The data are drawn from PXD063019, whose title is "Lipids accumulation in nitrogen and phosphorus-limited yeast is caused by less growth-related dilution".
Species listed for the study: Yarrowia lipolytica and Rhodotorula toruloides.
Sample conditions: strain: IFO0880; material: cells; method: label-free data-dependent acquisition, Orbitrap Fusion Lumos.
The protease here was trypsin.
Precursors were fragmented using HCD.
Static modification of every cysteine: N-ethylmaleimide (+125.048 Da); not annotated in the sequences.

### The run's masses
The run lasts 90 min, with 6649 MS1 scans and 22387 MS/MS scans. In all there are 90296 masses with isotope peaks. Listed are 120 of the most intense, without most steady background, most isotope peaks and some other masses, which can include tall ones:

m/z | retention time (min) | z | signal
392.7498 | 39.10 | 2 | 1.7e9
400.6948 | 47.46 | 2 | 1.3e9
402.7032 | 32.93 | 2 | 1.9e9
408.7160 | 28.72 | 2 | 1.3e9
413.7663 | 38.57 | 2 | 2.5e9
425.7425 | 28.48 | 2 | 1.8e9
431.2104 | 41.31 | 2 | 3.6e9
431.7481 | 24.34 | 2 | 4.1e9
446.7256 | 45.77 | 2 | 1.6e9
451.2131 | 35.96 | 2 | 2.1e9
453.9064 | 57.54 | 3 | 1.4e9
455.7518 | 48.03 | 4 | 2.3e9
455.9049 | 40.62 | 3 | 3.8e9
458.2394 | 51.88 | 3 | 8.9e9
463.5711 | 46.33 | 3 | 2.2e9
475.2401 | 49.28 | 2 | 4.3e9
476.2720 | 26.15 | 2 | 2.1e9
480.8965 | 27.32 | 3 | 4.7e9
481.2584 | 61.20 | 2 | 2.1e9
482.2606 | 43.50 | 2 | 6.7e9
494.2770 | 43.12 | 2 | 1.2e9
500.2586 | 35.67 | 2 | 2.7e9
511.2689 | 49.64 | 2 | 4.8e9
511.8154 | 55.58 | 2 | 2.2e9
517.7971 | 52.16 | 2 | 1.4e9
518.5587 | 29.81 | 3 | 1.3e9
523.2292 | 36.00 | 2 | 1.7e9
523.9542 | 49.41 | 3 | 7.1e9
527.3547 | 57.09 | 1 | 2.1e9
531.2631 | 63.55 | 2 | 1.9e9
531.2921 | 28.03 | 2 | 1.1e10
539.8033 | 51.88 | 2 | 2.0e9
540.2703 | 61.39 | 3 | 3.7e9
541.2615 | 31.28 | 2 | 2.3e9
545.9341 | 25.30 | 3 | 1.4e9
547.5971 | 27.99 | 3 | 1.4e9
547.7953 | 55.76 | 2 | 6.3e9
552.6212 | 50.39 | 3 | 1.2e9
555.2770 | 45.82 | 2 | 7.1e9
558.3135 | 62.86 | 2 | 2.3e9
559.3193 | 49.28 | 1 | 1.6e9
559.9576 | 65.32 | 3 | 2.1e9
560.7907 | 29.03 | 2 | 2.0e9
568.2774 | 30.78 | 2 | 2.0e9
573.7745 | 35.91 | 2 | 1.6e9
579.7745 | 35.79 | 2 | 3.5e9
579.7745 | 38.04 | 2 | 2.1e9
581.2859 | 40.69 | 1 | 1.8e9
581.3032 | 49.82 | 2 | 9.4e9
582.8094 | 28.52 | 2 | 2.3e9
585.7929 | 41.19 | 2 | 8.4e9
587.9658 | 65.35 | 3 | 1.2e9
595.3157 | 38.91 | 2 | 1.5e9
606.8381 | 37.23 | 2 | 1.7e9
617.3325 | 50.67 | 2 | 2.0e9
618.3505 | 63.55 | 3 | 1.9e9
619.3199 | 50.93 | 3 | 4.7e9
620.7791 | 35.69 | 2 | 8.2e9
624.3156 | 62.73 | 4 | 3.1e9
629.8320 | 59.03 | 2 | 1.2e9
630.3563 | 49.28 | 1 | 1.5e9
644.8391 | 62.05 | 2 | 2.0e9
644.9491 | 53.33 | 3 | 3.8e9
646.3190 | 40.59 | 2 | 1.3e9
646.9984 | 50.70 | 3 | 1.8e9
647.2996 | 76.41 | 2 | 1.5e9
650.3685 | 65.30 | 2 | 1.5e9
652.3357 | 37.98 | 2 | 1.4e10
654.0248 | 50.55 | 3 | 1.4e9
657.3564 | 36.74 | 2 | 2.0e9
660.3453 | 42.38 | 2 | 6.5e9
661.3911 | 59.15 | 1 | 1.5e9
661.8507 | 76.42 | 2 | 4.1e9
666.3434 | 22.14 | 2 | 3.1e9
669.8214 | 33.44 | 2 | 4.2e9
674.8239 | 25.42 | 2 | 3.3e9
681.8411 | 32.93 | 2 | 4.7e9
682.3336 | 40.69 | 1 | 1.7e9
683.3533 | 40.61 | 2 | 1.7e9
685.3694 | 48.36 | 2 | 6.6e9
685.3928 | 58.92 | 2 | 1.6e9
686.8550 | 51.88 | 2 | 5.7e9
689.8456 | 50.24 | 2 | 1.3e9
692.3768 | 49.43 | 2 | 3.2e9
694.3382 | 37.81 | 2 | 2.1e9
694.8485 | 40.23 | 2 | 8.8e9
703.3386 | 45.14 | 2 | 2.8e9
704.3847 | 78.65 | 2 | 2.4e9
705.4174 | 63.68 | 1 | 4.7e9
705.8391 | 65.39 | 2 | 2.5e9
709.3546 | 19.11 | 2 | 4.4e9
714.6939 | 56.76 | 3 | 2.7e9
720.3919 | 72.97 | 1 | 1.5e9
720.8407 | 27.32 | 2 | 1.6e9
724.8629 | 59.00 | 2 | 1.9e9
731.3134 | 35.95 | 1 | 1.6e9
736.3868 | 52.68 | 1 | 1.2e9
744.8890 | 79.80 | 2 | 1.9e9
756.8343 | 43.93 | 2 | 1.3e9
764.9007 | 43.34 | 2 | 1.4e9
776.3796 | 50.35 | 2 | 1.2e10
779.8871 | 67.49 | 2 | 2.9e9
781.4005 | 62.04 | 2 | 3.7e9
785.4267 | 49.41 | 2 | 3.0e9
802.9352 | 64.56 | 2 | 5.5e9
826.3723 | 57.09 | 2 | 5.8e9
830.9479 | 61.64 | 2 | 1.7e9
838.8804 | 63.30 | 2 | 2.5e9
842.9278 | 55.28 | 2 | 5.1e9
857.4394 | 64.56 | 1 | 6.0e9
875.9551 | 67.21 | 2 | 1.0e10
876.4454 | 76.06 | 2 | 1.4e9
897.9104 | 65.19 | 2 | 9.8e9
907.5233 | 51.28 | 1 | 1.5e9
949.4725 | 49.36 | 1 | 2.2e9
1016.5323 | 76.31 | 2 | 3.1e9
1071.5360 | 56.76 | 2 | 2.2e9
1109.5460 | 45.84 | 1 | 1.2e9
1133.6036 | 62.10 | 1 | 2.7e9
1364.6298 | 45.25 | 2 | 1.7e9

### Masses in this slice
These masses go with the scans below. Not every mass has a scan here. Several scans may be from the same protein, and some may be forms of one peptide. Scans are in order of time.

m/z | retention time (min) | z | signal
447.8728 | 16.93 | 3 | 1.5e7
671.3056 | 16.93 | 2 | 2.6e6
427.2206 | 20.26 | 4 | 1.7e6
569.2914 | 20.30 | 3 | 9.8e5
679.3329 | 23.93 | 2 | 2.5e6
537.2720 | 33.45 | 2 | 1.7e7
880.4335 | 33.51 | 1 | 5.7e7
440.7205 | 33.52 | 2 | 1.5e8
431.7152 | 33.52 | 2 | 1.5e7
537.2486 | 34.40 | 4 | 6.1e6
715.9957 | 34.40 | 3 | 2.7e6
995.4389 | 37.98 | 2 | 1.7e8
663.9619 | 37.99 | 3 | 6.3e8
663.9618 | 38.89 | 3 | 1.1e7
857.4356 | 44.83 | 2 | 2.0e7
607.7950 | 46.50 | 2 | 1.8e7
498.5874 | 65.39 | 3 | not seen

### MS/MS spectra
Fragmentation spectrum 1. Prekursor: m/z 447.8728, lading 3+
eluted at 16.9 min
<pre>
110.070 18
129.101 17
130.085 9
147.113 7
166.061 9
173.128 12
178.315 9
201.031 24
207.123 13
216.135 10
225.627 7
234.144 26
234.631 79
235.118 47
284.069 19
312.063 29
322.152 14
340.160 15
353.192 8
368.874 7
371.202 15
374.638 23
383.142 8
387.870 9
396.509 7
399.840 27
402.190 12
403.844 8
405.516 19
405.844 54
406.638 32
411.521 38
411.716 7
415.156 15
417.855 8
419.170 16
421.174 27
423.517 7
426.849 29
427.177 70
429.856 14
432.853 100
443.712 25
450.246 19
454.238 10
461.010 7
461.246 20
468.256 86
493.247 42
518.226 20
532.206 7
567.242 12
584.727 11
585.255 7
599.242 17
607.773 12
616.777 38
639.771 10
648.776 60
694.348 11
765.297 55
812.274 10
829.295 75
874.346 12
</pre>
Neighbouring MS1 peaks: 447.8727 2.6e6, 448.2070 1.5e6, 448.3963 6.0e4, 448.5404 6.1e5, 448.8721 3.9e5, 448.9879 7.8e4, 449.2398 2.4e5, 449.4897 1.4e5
Best candidate: CQVM[Oxidation]RDPHSK (confidence 0.99)
Fragment assignments: 110.07 [immonium H], 129.10 [y1-H2O], 130.09 [y1-NH3], 147.11 [y1], 216.14 [y2-H2O], 225.63 [y4-H2O++], 234.14 [y2], 234.63 [y4++], 322.15 [int. PHS], 353.19 [y3-H2O], 371.20 [y3], 411.72 [y7-CH4SO++], 419.17 [int. M[Oxidation]RD], 443.71 [y7++], 450.25 [y4-H2O], 461.25 [y8-CH4SO++], 468.26 [y4], 493.25 [y8++], 874.35 [b6]

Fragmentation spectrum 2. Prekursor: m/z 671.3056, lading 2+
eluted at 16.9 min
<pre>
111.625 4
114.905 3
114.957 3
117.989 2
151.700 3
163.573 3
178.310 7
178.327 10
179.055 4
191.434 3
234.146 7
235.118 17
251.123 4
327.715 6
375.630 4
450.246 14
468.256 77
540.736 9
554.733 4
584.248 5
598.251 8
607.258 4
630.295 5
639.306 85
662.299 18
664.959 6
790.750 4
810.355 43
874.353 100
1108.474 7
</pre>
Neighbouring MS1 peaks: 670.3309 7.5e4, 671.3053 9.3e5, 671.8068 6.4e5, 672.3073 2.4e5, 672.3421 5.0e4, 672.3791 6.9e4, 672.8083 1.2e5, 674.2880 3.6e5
The same neutral mass as scan 1, at another charge and at about the same time. Recurring here: scan 1's b6, y2 and y4.
Best candidate: CQVM[Oxidation]RDPHSK (confidence 0.90)
Fragment assignments: 234.15 [y2], 235.12 [int. PH], 450.25 [y4-H2O], 468.26 [y4], 554.73 [b8++], 598.25 [b9++], 639.31 [precursor-CH4SO++], 662.30 [precursor-H2O++], 810.36 [b6-CH4SO], 874.35 [b6], 1108.47 [b8]

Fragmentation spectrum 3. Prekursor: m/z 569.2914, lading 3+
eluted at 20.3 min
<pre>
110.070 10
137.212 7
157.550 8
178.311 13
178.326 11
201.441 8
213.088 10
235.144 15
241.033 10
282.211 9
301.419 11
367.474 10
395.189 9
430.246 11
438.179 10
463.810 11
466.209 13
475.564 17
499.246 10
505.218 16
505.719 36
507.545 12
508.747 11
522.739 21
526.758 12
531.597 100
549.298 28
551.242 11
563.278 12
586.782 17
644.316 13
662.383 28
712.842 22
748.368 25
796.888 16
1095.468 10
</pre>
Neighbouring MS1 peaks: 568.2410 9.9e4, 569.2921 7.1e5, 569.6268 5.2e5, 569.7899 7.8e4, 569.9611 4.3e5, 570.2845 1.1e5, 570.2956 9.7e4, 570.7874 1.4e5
Best candidate: IPAHEGASGSHISSTVR (confidence 0.90)
Fragment assignments: 110.07 [immonium H], 475.56 [y14+++], 499.25 [y15+++], 522.74 [b11++], 531.60 [y16+++], 549.30 [y5], 563.28 [precursor-H2O+++], 644.32 [y13++], 662.38 [y6], 712.84 [y14++], 748.37 [y15++], 796.89 [y16++]

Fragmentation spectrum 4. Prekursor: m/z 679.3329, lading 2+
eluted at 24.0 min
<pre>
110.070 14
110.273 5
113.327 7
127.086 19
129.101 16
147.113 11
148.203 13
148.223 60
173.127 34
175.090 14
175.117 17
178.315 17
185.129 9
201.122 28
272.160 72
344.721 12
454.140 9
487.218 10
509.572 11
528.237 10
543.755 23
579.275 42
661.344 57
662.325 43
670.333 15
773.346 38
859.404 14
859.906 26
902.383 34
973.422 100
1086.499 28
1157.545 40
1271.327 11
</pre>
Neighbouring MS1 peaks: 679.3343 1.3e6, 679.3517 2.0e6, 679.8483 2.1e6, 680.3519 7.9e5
Best candidate: SLAIAEHSESGEK (confidence 0.99)
Fragment assignments: 110.07 [immonium H], 129.10 [y1-H2O], 147.11 [y1], 173.13 [a2], 185.13 [int. LA], 201.12 [b2], 272.16 [b3], 487.22 [y9++], 543.76 [y10++], 579.28 [y11++], 670.33 [precursor-H2O++], 773.35 [y7], 902.38 [y8], 973.42 [y9], 1086.50 [y10], 1157.55 [y11]

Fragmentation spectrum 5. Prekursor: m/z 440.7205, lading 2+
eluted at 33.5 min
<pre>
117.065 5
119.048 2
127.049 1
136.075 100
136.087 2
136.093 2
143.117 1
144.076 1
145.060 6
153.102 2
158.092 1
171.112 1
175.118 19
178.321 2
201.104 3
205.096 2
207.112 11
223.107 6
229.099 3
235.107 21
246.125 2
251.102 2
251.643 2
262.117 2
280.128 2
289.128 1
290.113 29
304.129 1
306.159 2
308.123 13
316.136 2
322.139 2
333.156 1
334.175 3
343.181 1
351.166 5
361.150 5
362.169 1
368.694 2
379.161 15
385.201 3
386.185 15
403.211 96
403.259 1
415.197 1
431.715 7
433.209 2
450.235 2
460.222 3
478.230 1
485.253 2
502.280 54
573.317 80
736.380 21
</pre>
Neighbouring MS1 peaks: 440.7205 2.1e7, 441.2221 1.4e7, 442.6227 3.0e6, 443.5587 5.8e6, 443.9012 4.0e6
Best candidate: GSYAVPMR (confidence 0.99)
Fragment assignments: 117.07 [a2], 127.05 [b2-H2O], 136.08 [immonium Y], 143.12 [int. AV-CO], 145.06 [b2], 158.09 [y1-NH3], 171.11 [int. AV], 175.12 [y1], 201.10 [int. PM-CO], 207.11 [int. YA-CO], 223.11 [int. SY-CO], 229.10 [int. PM], 235.11 [int. YA], 251.10 [int. SY], 251.64 [y4++], 280.13 [a3], 290.11 [b3-H2O], 304.13 [int. SYA-H2O], 306.16 [y2], 308.12 [b3], 322.14 [int. SYA], 334.18 [int. YAV], 351.17 [a4], 361.15 [b4-H2O], 368.69 [y6++], 379.16 [b4], 385.20 [y3-H2O], 386.19 [y3-NH3], 403.21 [y3], 431.72 [precursor-H2O++], 450.24 [a5], 460.22 [b5-H2O], 478.23 [b5], 485.25 [y4-NH3], 502.28 [y4], 573.32 [y5], 736.38 [y6]

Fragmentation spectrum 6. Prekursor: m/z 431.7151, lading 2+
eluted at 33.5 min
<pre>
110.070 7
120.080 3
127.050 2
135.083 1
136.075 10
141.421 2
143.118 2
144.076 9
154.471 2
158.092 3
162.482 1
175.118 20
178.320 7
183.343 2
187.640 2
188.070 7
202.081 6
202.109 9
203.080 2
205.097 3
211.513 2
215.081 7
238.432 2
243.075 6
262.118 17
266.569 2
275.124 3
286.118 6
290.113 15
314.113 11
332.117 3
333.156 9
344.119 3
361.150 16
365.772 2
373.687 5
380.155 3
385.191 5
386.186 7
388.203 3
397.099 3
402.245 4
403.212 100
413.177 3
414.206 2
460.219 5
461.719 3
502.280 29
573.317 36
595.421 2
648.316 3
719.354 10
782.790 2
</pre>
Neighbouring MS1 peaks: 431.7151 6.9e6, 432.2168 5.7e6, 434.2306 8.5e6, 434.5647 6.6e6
Relative to scan 5, this peptide measures about 18.01 Da lighter. The peaks in common include that scan's y1, y3, y4 and y5. Shifted by that mass: that scan's b2 to 127.05, b3 to 290.11, b4 to 361.15, b5 to 460.22.
Best candidate: GS[Dehydrated]YAVPMR (confidence 0.85)
Fragment assignments: 127.05 [b2], 136.08 [immonium Y], 158.09 [y1-NH3], 175.12 [y1], 262.12 [a3], 290.11 [b3], 333.16 [a4], 361.15 [b4], 386.19 [y3-NH3], 403.21 [y3], 460.22 [b5], 502.28 [y4], 573.32 [y5], 719.35 [y6-NH3]

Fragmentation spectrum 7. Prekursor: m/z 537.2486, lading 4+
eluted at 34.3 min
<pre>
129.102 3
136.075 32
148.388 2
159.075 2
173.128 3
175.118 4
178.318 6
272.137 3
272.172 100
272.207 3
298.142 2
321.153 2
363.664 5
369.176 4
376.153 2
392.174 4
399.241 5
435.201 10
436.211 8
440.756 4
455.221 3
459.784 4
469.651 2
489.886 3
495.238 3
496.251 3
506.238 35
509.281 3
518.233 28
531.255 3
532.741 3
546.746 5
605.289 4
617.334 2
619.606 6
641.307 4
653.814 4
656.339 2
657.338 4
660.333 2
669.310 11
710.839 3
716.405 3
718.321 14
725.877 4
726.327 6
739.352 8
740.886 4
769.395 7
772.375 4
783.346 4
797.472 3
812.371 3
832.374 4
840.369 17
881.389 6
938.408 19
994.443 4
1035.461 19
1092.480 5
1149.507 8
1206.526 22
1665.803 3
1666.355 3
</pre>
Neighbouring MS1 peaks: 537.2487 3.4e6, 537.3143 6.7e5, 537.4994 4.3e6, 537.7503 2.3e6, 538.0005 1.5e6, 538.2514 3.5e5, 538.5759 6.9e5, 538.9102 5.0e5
Best candidate: RYDAYGGGPGYGERPYDPR (confidence 0.99)
Fragment assignments: 136.08 [immonium Y], 175.12 [y1], 272.17 [y2], 363.66 [b6++], 376.15 [int. PYD], 392.17 [b7++], 435.20 [b3], 436.21 [y11+++], 455.22 [y12+++], 495.24 [y8++], 506.24 [b4], 532.74 [precursor-H2O++++], 605.29 [y10++], 641.31 [a5], 653.81 [y11++], 669.31 [b5], 710.84 [y13++], 726.33 [b6], 739.35 [y14++], 783.35 [b7], 812.37 [y15-NH3++], 840.37 [b8], 994.44 [b10]

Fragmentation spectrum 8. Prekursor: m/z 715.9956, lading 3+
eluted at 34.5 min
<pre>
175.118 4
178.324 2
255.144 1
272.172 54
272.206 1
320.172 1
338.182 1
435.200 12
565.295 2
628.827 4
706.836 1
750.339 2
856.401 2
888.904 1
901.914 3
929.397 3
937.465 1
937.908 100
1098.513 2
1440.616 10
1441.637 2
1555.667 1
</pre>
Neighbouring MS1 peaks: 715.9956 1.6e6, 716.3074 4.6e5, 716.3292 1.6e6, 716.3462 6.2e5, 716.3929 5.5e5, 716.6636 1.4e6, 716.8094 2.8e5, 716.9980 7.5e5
The same neutral mass as scan 7, at another charge and at about the same time. The peaks in common include scan 7's b3, y1 and y2.
Best candidate: RYDAYGGGPGYGERPYDPR (confidence 0.90)
Fragment assignments: 175.12 [y1], 255.14 [y2-NH3], 272.17 [y2], 320.17 [b2], 435.20 [b3], 750.34 [b14++], 856.40 [y16++], 929.40 [b17-NH3++], 937.91 [b17++]

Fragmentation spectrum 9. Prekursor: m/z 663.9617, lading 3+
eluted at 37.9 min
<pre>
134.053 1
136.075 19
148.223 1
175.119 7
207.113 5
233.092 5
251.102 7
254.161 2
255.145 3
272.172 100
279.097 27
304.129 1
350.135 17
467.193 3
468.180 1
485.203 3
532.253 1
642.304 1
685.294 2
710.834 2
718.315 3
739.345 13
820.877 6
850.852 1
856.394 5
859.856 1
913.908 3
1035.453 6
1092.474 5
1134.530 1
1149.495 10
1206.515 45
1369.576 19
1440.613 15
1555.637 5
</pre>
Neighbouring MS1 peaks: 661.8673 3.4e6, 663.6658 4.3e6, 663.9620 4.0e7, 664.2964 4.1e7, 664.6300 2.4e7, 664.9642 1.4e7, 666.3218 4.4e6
Relative to scan 8, this peptide measures about 156.10 Da lighter. Shared peaks include scan 8's y1, y2 and y16++. Moved by the same mass, divided by the ion's charge: that scan's b3 to 279.10 (b2 here), b17++ to 859.86 (b16++ here).
Best candidate: YDAYGGGPGYGERPYDPR (confidence 0.90)
Fragment assignments: 136.08 [immonium Y], 175.12 [y1], 251.10 [a2], 254.16 [y2-H2O], 255.15 [y2-NH3], 272.17 [y2], 279.10 [b2], 350.14 [b3], 532.25 [y4-H2O], 710.83 [y13++], 739.35 [y14++], 820.88 [y15++], 850.85 [b16-H2O++], 856.39 [y16++], 859.86 [b16++], 913.91 [y17++], 1134.53 [y9-H2O], 1440.61 [b14]

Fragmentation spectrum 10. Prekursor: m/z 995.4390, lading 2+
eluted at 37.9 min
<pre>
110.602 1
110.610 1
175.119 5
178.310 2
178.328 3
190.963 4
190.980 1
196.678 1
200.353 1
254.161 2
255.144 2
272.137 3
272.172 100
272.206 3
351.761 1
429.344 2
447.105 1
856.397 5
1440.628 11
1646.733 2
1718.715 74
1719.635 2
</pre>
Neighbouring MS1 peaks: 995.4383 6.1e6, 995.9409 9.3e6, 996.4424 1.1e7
Same neutral mass as scan 9, in a different charge state and at about the same time. Recurring here: that scan's b14, y1, y2 and y16++.
Best candidate: YDAYGGGPGYGERPYDPR (confidence 0.60)
Fragment assignments: 175.12 [y1], 254.16 [y2-H2O], 255.14 [y2-NH3], 272.17 [y2], 856.40 [y16++], 1440.63 [b14], 1718.72 [b16]

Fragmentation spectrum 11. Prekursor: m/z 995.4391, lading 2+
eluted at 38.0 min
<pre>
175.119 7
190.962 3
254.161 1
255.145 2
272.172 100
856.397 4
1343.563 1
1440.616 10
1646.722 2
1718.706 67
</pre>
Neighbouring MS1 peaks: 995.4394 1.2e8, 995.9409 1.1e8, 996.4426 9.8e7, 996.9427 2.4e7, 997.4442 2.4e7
The same neutral mass as scan 9, at another charge and at about the same time. The peaks in common include that scan's b14, y1, y2 and y16++.
Best candidate: YDAYGGGPGYGERPYDPR (confidence 0.90)
Fragment assignments: 175.12 [y1], 254.16 [y2-H2O], 255.15 [y2-NH3], 272.17 [y2], 856.40 [y16++], 1343.56 [b13], 1440.62 [b14], 1718.71 [b16]

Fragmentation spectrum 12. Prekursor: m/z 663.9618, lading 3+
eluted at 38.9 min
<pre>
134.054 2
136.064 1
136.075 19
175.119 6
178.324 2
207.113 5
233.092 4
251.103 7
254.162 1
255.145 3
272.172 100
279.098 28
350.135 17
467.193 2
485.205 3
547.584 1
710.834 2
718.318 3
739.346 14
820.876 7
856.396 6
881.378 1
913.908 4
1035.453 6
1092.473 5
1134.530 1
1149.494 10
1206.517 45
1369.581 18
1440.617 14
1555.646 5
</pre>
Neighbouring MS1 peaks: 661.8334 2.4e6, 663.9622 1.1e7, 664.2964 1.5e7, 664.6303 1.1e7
The same neutral mass as scan 11, at another charge. Shared peaks include scan 11's b14, y1, y2 and y16++.
Best candidate: YDAYGGGPGYGERPYDPR (confidence 0.90)
Fragment assignments: 136.08 [immonium Y], 175.12 [y1], 251.10 [a2], 254.16 [y2-H2O], 255.15 [y2-NH3], 272.17 [y2], 279.10 [b2], 350.14 [b3], 547.58 [y15+++], 710.83 [y13++], 739.35 [y14++], 820.88 [y15++], 856.40 [y16++], 913.91 [y17++], 1134.53 [y9-H2O], 1440.62 [b14]

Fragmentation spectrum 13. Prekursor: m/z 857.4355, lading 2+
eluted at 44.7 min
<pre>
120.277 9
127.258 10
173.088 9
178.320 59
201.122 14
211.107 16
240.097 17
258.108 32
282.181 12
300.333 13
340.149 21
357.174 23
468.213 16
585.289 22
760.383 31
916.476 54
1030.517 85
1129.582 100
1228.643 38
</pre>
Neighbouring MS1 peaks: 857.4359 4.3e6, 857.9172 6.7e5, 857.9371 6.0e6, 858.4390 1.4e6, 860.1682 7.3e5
Best candidate: EVEQVVNGVEQQEVK (confidence 0.90)
Fragment assignments: 201.12 [a2], 211.11 [b2-H2O], 240.10 [int. EQ-H2O], 258.11 [int. EQ], 340.15 [b3-H2O], 468.21 [b4-H2O], 585.29 [b5], 760.38 [y6], 916.48 [y8], 1030.52 [y9], 1129.58 [y10], 1228.64 [y11]

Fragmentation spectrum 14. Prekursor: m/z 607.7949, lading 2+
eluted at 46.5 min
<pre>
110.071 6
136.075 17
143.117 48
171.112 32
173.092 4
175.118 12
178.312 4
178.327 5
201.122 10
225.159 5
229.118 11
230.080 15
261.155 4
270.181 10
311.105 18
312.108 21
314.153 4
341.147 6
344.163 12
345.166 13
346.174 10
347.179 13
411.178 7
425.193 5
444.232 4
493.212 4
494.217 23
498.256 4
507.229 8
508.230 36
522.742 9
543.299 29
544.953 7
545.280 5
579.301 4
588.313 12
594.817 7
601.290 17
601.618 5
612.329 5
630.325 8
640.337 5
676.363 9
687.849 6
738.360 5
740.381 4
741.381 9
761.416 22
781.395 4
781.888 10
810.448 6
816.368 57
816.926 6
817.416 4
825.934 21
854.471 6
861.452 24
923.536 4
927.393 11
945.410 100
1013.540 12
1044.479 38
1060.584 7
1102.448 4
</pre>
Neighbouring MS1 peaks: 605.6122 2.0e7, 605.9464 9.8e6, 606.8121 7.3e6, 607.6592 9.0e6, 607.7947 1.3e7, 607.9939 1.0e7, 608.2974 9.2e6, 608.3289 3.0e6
Best candidate: GLVECNEAVR (confidence 0.99)
Fragment assignments: 143.12 [a2], 171.11 [b2], 175.12 [y1], 270.18 [b3], 522.74 [y8++], 588.31 [y5], 816.37 [y6], 927.39 [y7-H2O], 945.41 [y7], 1044.48 [y8]

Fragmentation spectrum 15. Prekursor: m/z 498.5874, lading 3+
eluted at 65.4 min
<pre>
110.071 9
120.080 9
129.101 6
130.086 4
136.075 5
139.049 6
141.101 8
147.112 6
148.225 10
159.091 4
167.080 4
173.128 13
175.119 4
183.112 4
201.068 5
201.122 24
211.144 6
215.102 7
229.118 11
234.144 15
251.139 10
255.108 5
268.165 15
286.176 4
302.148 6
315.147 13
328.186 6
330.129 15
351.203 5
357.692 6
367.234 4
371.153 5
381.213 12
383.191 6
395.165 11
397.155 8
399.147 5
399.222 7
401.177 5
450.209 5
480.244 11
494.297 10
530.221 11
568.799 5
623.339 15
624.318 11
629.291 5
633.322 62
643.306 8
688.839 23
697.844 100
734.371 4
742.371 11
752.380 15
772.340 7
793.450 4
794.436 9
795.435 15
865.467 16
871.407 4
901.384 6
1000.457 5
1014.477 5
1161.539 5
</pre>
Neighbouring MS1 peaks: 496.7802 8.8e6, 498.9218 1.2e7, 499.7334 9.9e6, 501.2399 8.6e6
Best candidate: VEERDLEELFSK (confidence 0.65); or VEERDLEEIFSK (confidence 0.35)
The sequence fits with Ile and with Leu.
Fragment assignments under the best match: 120.08 [immonium F], 129.10 [y1-H2O], 130.09 [y1-NH3], 147.11 [y1], 201.12 [a2], 229.12 [b2], 234.14 [y2], 315.15 [b5++], 381.21 [y3], 401.18 [int. ERD], 494.30 [y4], 530.22 [int. EERD], 568.80 [y9++], 623.34 [y5], 624.32 [y10-H2O++], 629.29 [b5], 633.32 [y10++], 688.84 [y11-H2O++], 697.84 [y11++], 734.37 [y6-H2O], 742.37 [b6], 752.38 [y6], 865.47 [y7], 871.41 [b7], 1000.46 [b8]

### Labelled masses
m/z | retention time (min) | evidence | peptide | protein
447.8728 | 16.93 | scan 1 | CQVM[Oxidation]RDPHSK | BY PROTMAP: gi|472582411|gb|EMS20097.1| transformer-SR ribonucleoprotein [Rhodosporidium toruloides NP11] gi|647402461|emb|CDR48717.1| RHTO0S19e03136g1_1 [Rhodosporidium toruloides] (A0A0K3CLN8)
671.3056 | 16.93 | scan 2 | CQVM[Oxidation]RDPHSK | BY PROTMAP: gi|472582411|gb|EMS20097.1| transformer-SR ribonucleoprotein [Rhodosporidium toruloides NP11] gi|647402461|emb|CDR48717.1| RHTO0S19e03136g1_1 [Rhodosporidium toruloides] (A0A0K3CLN8)
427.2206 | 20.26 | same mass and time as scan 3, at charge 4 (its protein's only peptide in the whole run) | IPAHEGASGSHISSTVR | Proteophosphoglycan ppg4 (A0A0K3CEN6) (rests on one peptide)
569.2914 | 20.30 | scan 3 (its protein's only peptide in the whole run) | IPAHEGASGSHISSTVR | Proteophosphoglycan ppg4 (A0A0K3CEN6) (rests on one peptide)
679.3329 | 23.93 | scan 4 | SLAIAEHSESGEK | BY PROTMAP: gi|472580465|gb|EMS18265.1| AAA family ATPase [Rhodosporidium toruloides NP11] gi|647395116|emb|CDR36309.1| RHTO0S02e00122g1_1 [Rhodosporidium toruloides] (A0A0K3CRX6)
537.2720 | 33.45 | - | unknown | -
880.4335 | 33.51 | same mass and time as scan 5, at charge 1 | GSYAVPMR | BY PROTMAP: gi|472582411|gb|EMS20097.1| transformer-SR ribonucleoprotein [Rhodosporidium toruloides NP11] gi|647402461|emb|CDR48717.1| RHTO0S19e03136g1_1 [Rhodosporidium toruloides] (A0A0K3CLN8)
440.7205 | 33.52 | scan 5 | GSYAVPMR | BY PROTMAP: gi|472582411|gb|EMS20097.1| transformer-SR ribonucleoprotein [Rhodosporidium toruloides NP11] gi|647402461|emb|CDR48717.1| RHTO0S19e03136g1_1 [Rhodosporidium toruloides] (A0A0K3CLN8)
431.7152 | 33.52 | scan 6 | GS[Dehydrated]YAVPMR | BY PROTMAP: gi|472582411|gb|EMS20097.1| transformer-SR ribonucleoprotein [Rhodosporidium toruloides NP11] gi|647402461|emb|CDR48717.1| RHTO0S19e03136g1_1 [Rhodosporidium toruloides] (A0A0K3CLN8)
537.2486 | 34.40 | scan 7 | RYDAYGGGPGYGERPYDPR | BY PROTMAP: gi|472582411|gb|EMS20097.1| transformer-SR ribonucleoprotein [Rhodosporidium toruloides NP11] gi|647402461|emb|CDR48717.1| RHTO0S19e03136g1_1 [Rhodosporidium toruloides] (A0A0K3CLN8)
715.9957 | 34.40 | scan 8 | RYDAYGGGPGYGERPYDPR | BY PROTMAP: gi|472582411|gb|EMS20097.1| transformer-SR ribonucleoprotein [Rhodosporidium toruloides NP11] gi|647402461|emb|CDR48717.1| RHTO0S19e03136g1_1 [Rhodosporidium toruloides] (A0A0K3CLN8)
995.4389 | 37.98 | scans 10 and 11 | YDAYGGGPGYGERPYDPR | BY PROTMAP: gi|472582411|gb|EMS20097.1| transformer-SR ribonucleoprotein [Rhodosporidium toruloides NP11] gi|647402461|emb|CDR48717.1| RHTO0S19e03136g1_1 [Rhodosporidium toruloides] (A0A0K3CLN8)
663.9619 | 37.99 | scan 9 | YDAYGGGPGYGERPYDPR | BY PROTMAP: gi|472582411|gb|EMS20097.1| transformer-SR ribonucleoprotein [Rhodosporidium toruloides NP11] gi|647402461|emb|CDR48717.1| RHTO0S19e03136g1_1 [Rhodosporidium toruloides] (A0A0K3CLN8)
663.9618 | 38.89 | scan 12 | YDAYGGGPGYGERPYDPR | BY PROTMAP: gi|472582411|gb|EMS20097.1| transformer-SR ribonucleoprotein [Rhodosporidium toruloides NP11] gi|647402461|emb|CDR48717.1| RHTO0S19e03136g1_1 [Rhodosporidium toruloides] (A0A0K3CLN8)
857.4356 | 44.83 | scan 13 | EVEQVVNGVEQQEVK | WHIM1 domain-containing protein (A0A0K3CF73)
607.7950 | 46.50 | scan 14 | GLVECNEAVR | BY PROTMAP: gi|472580465|gb|EMS18265.1| AAA family ATPase [Rhodosporidium toruloides NP11] gi|647395116|emb|CDR36309.1| RHTO0S02e00122g1_1 [Rhodosporidium toruloides] (A0A0K3CRX6)
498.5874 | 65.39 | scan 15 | VEERDLEELFSK (I or L uncertain) | BY PROTMAP: gi|472582411|gb|EMS20097.1| transformer-SR ribonucleoprotein [Rhodosporidium toruloides NP11] gi|647402461|emb|CDR48717.1| RHTO0S19e03136g1_1 [Rhodosporidium toruloides] (A0A0K3CLN8)

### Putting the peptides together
- Scans 1, 2, 5, 6, 7, 8, 9, 11, 12 and 15: 5 peptides of BY PROTMAP: gi|472582411|gb|EMS20097.1| transformer-SR ribonucleoprotein [Rhodosporidium toruloides NP11] gi|647402461|emb|CDR48717.1| RHTO0S19e03136g1_1 [Rhodosporidium toruloides] (FGENESH: predicted gene_13.265, A0A0K3CLN8). These scans cover residues 72-83, 90-99, 156-174 and 225-232 of its 265 residues. Scan 10 may belong here too.
- Scans 4 and 14: 2 peptides of BY PROTMAP: gi|472580465|gb|EMS18265.1| AAA family ATPase [Rhodosporidium toruloides NP11] gi|647395116|emb|CDR36309.1| RHTO0S02e00122g1_1 [Rhodosporidium toruloides] (FGENESH: predicted gene_17.206, A0A0K3CRX6). These scans cover residues 305-317 and 540-549 of its 846 residues.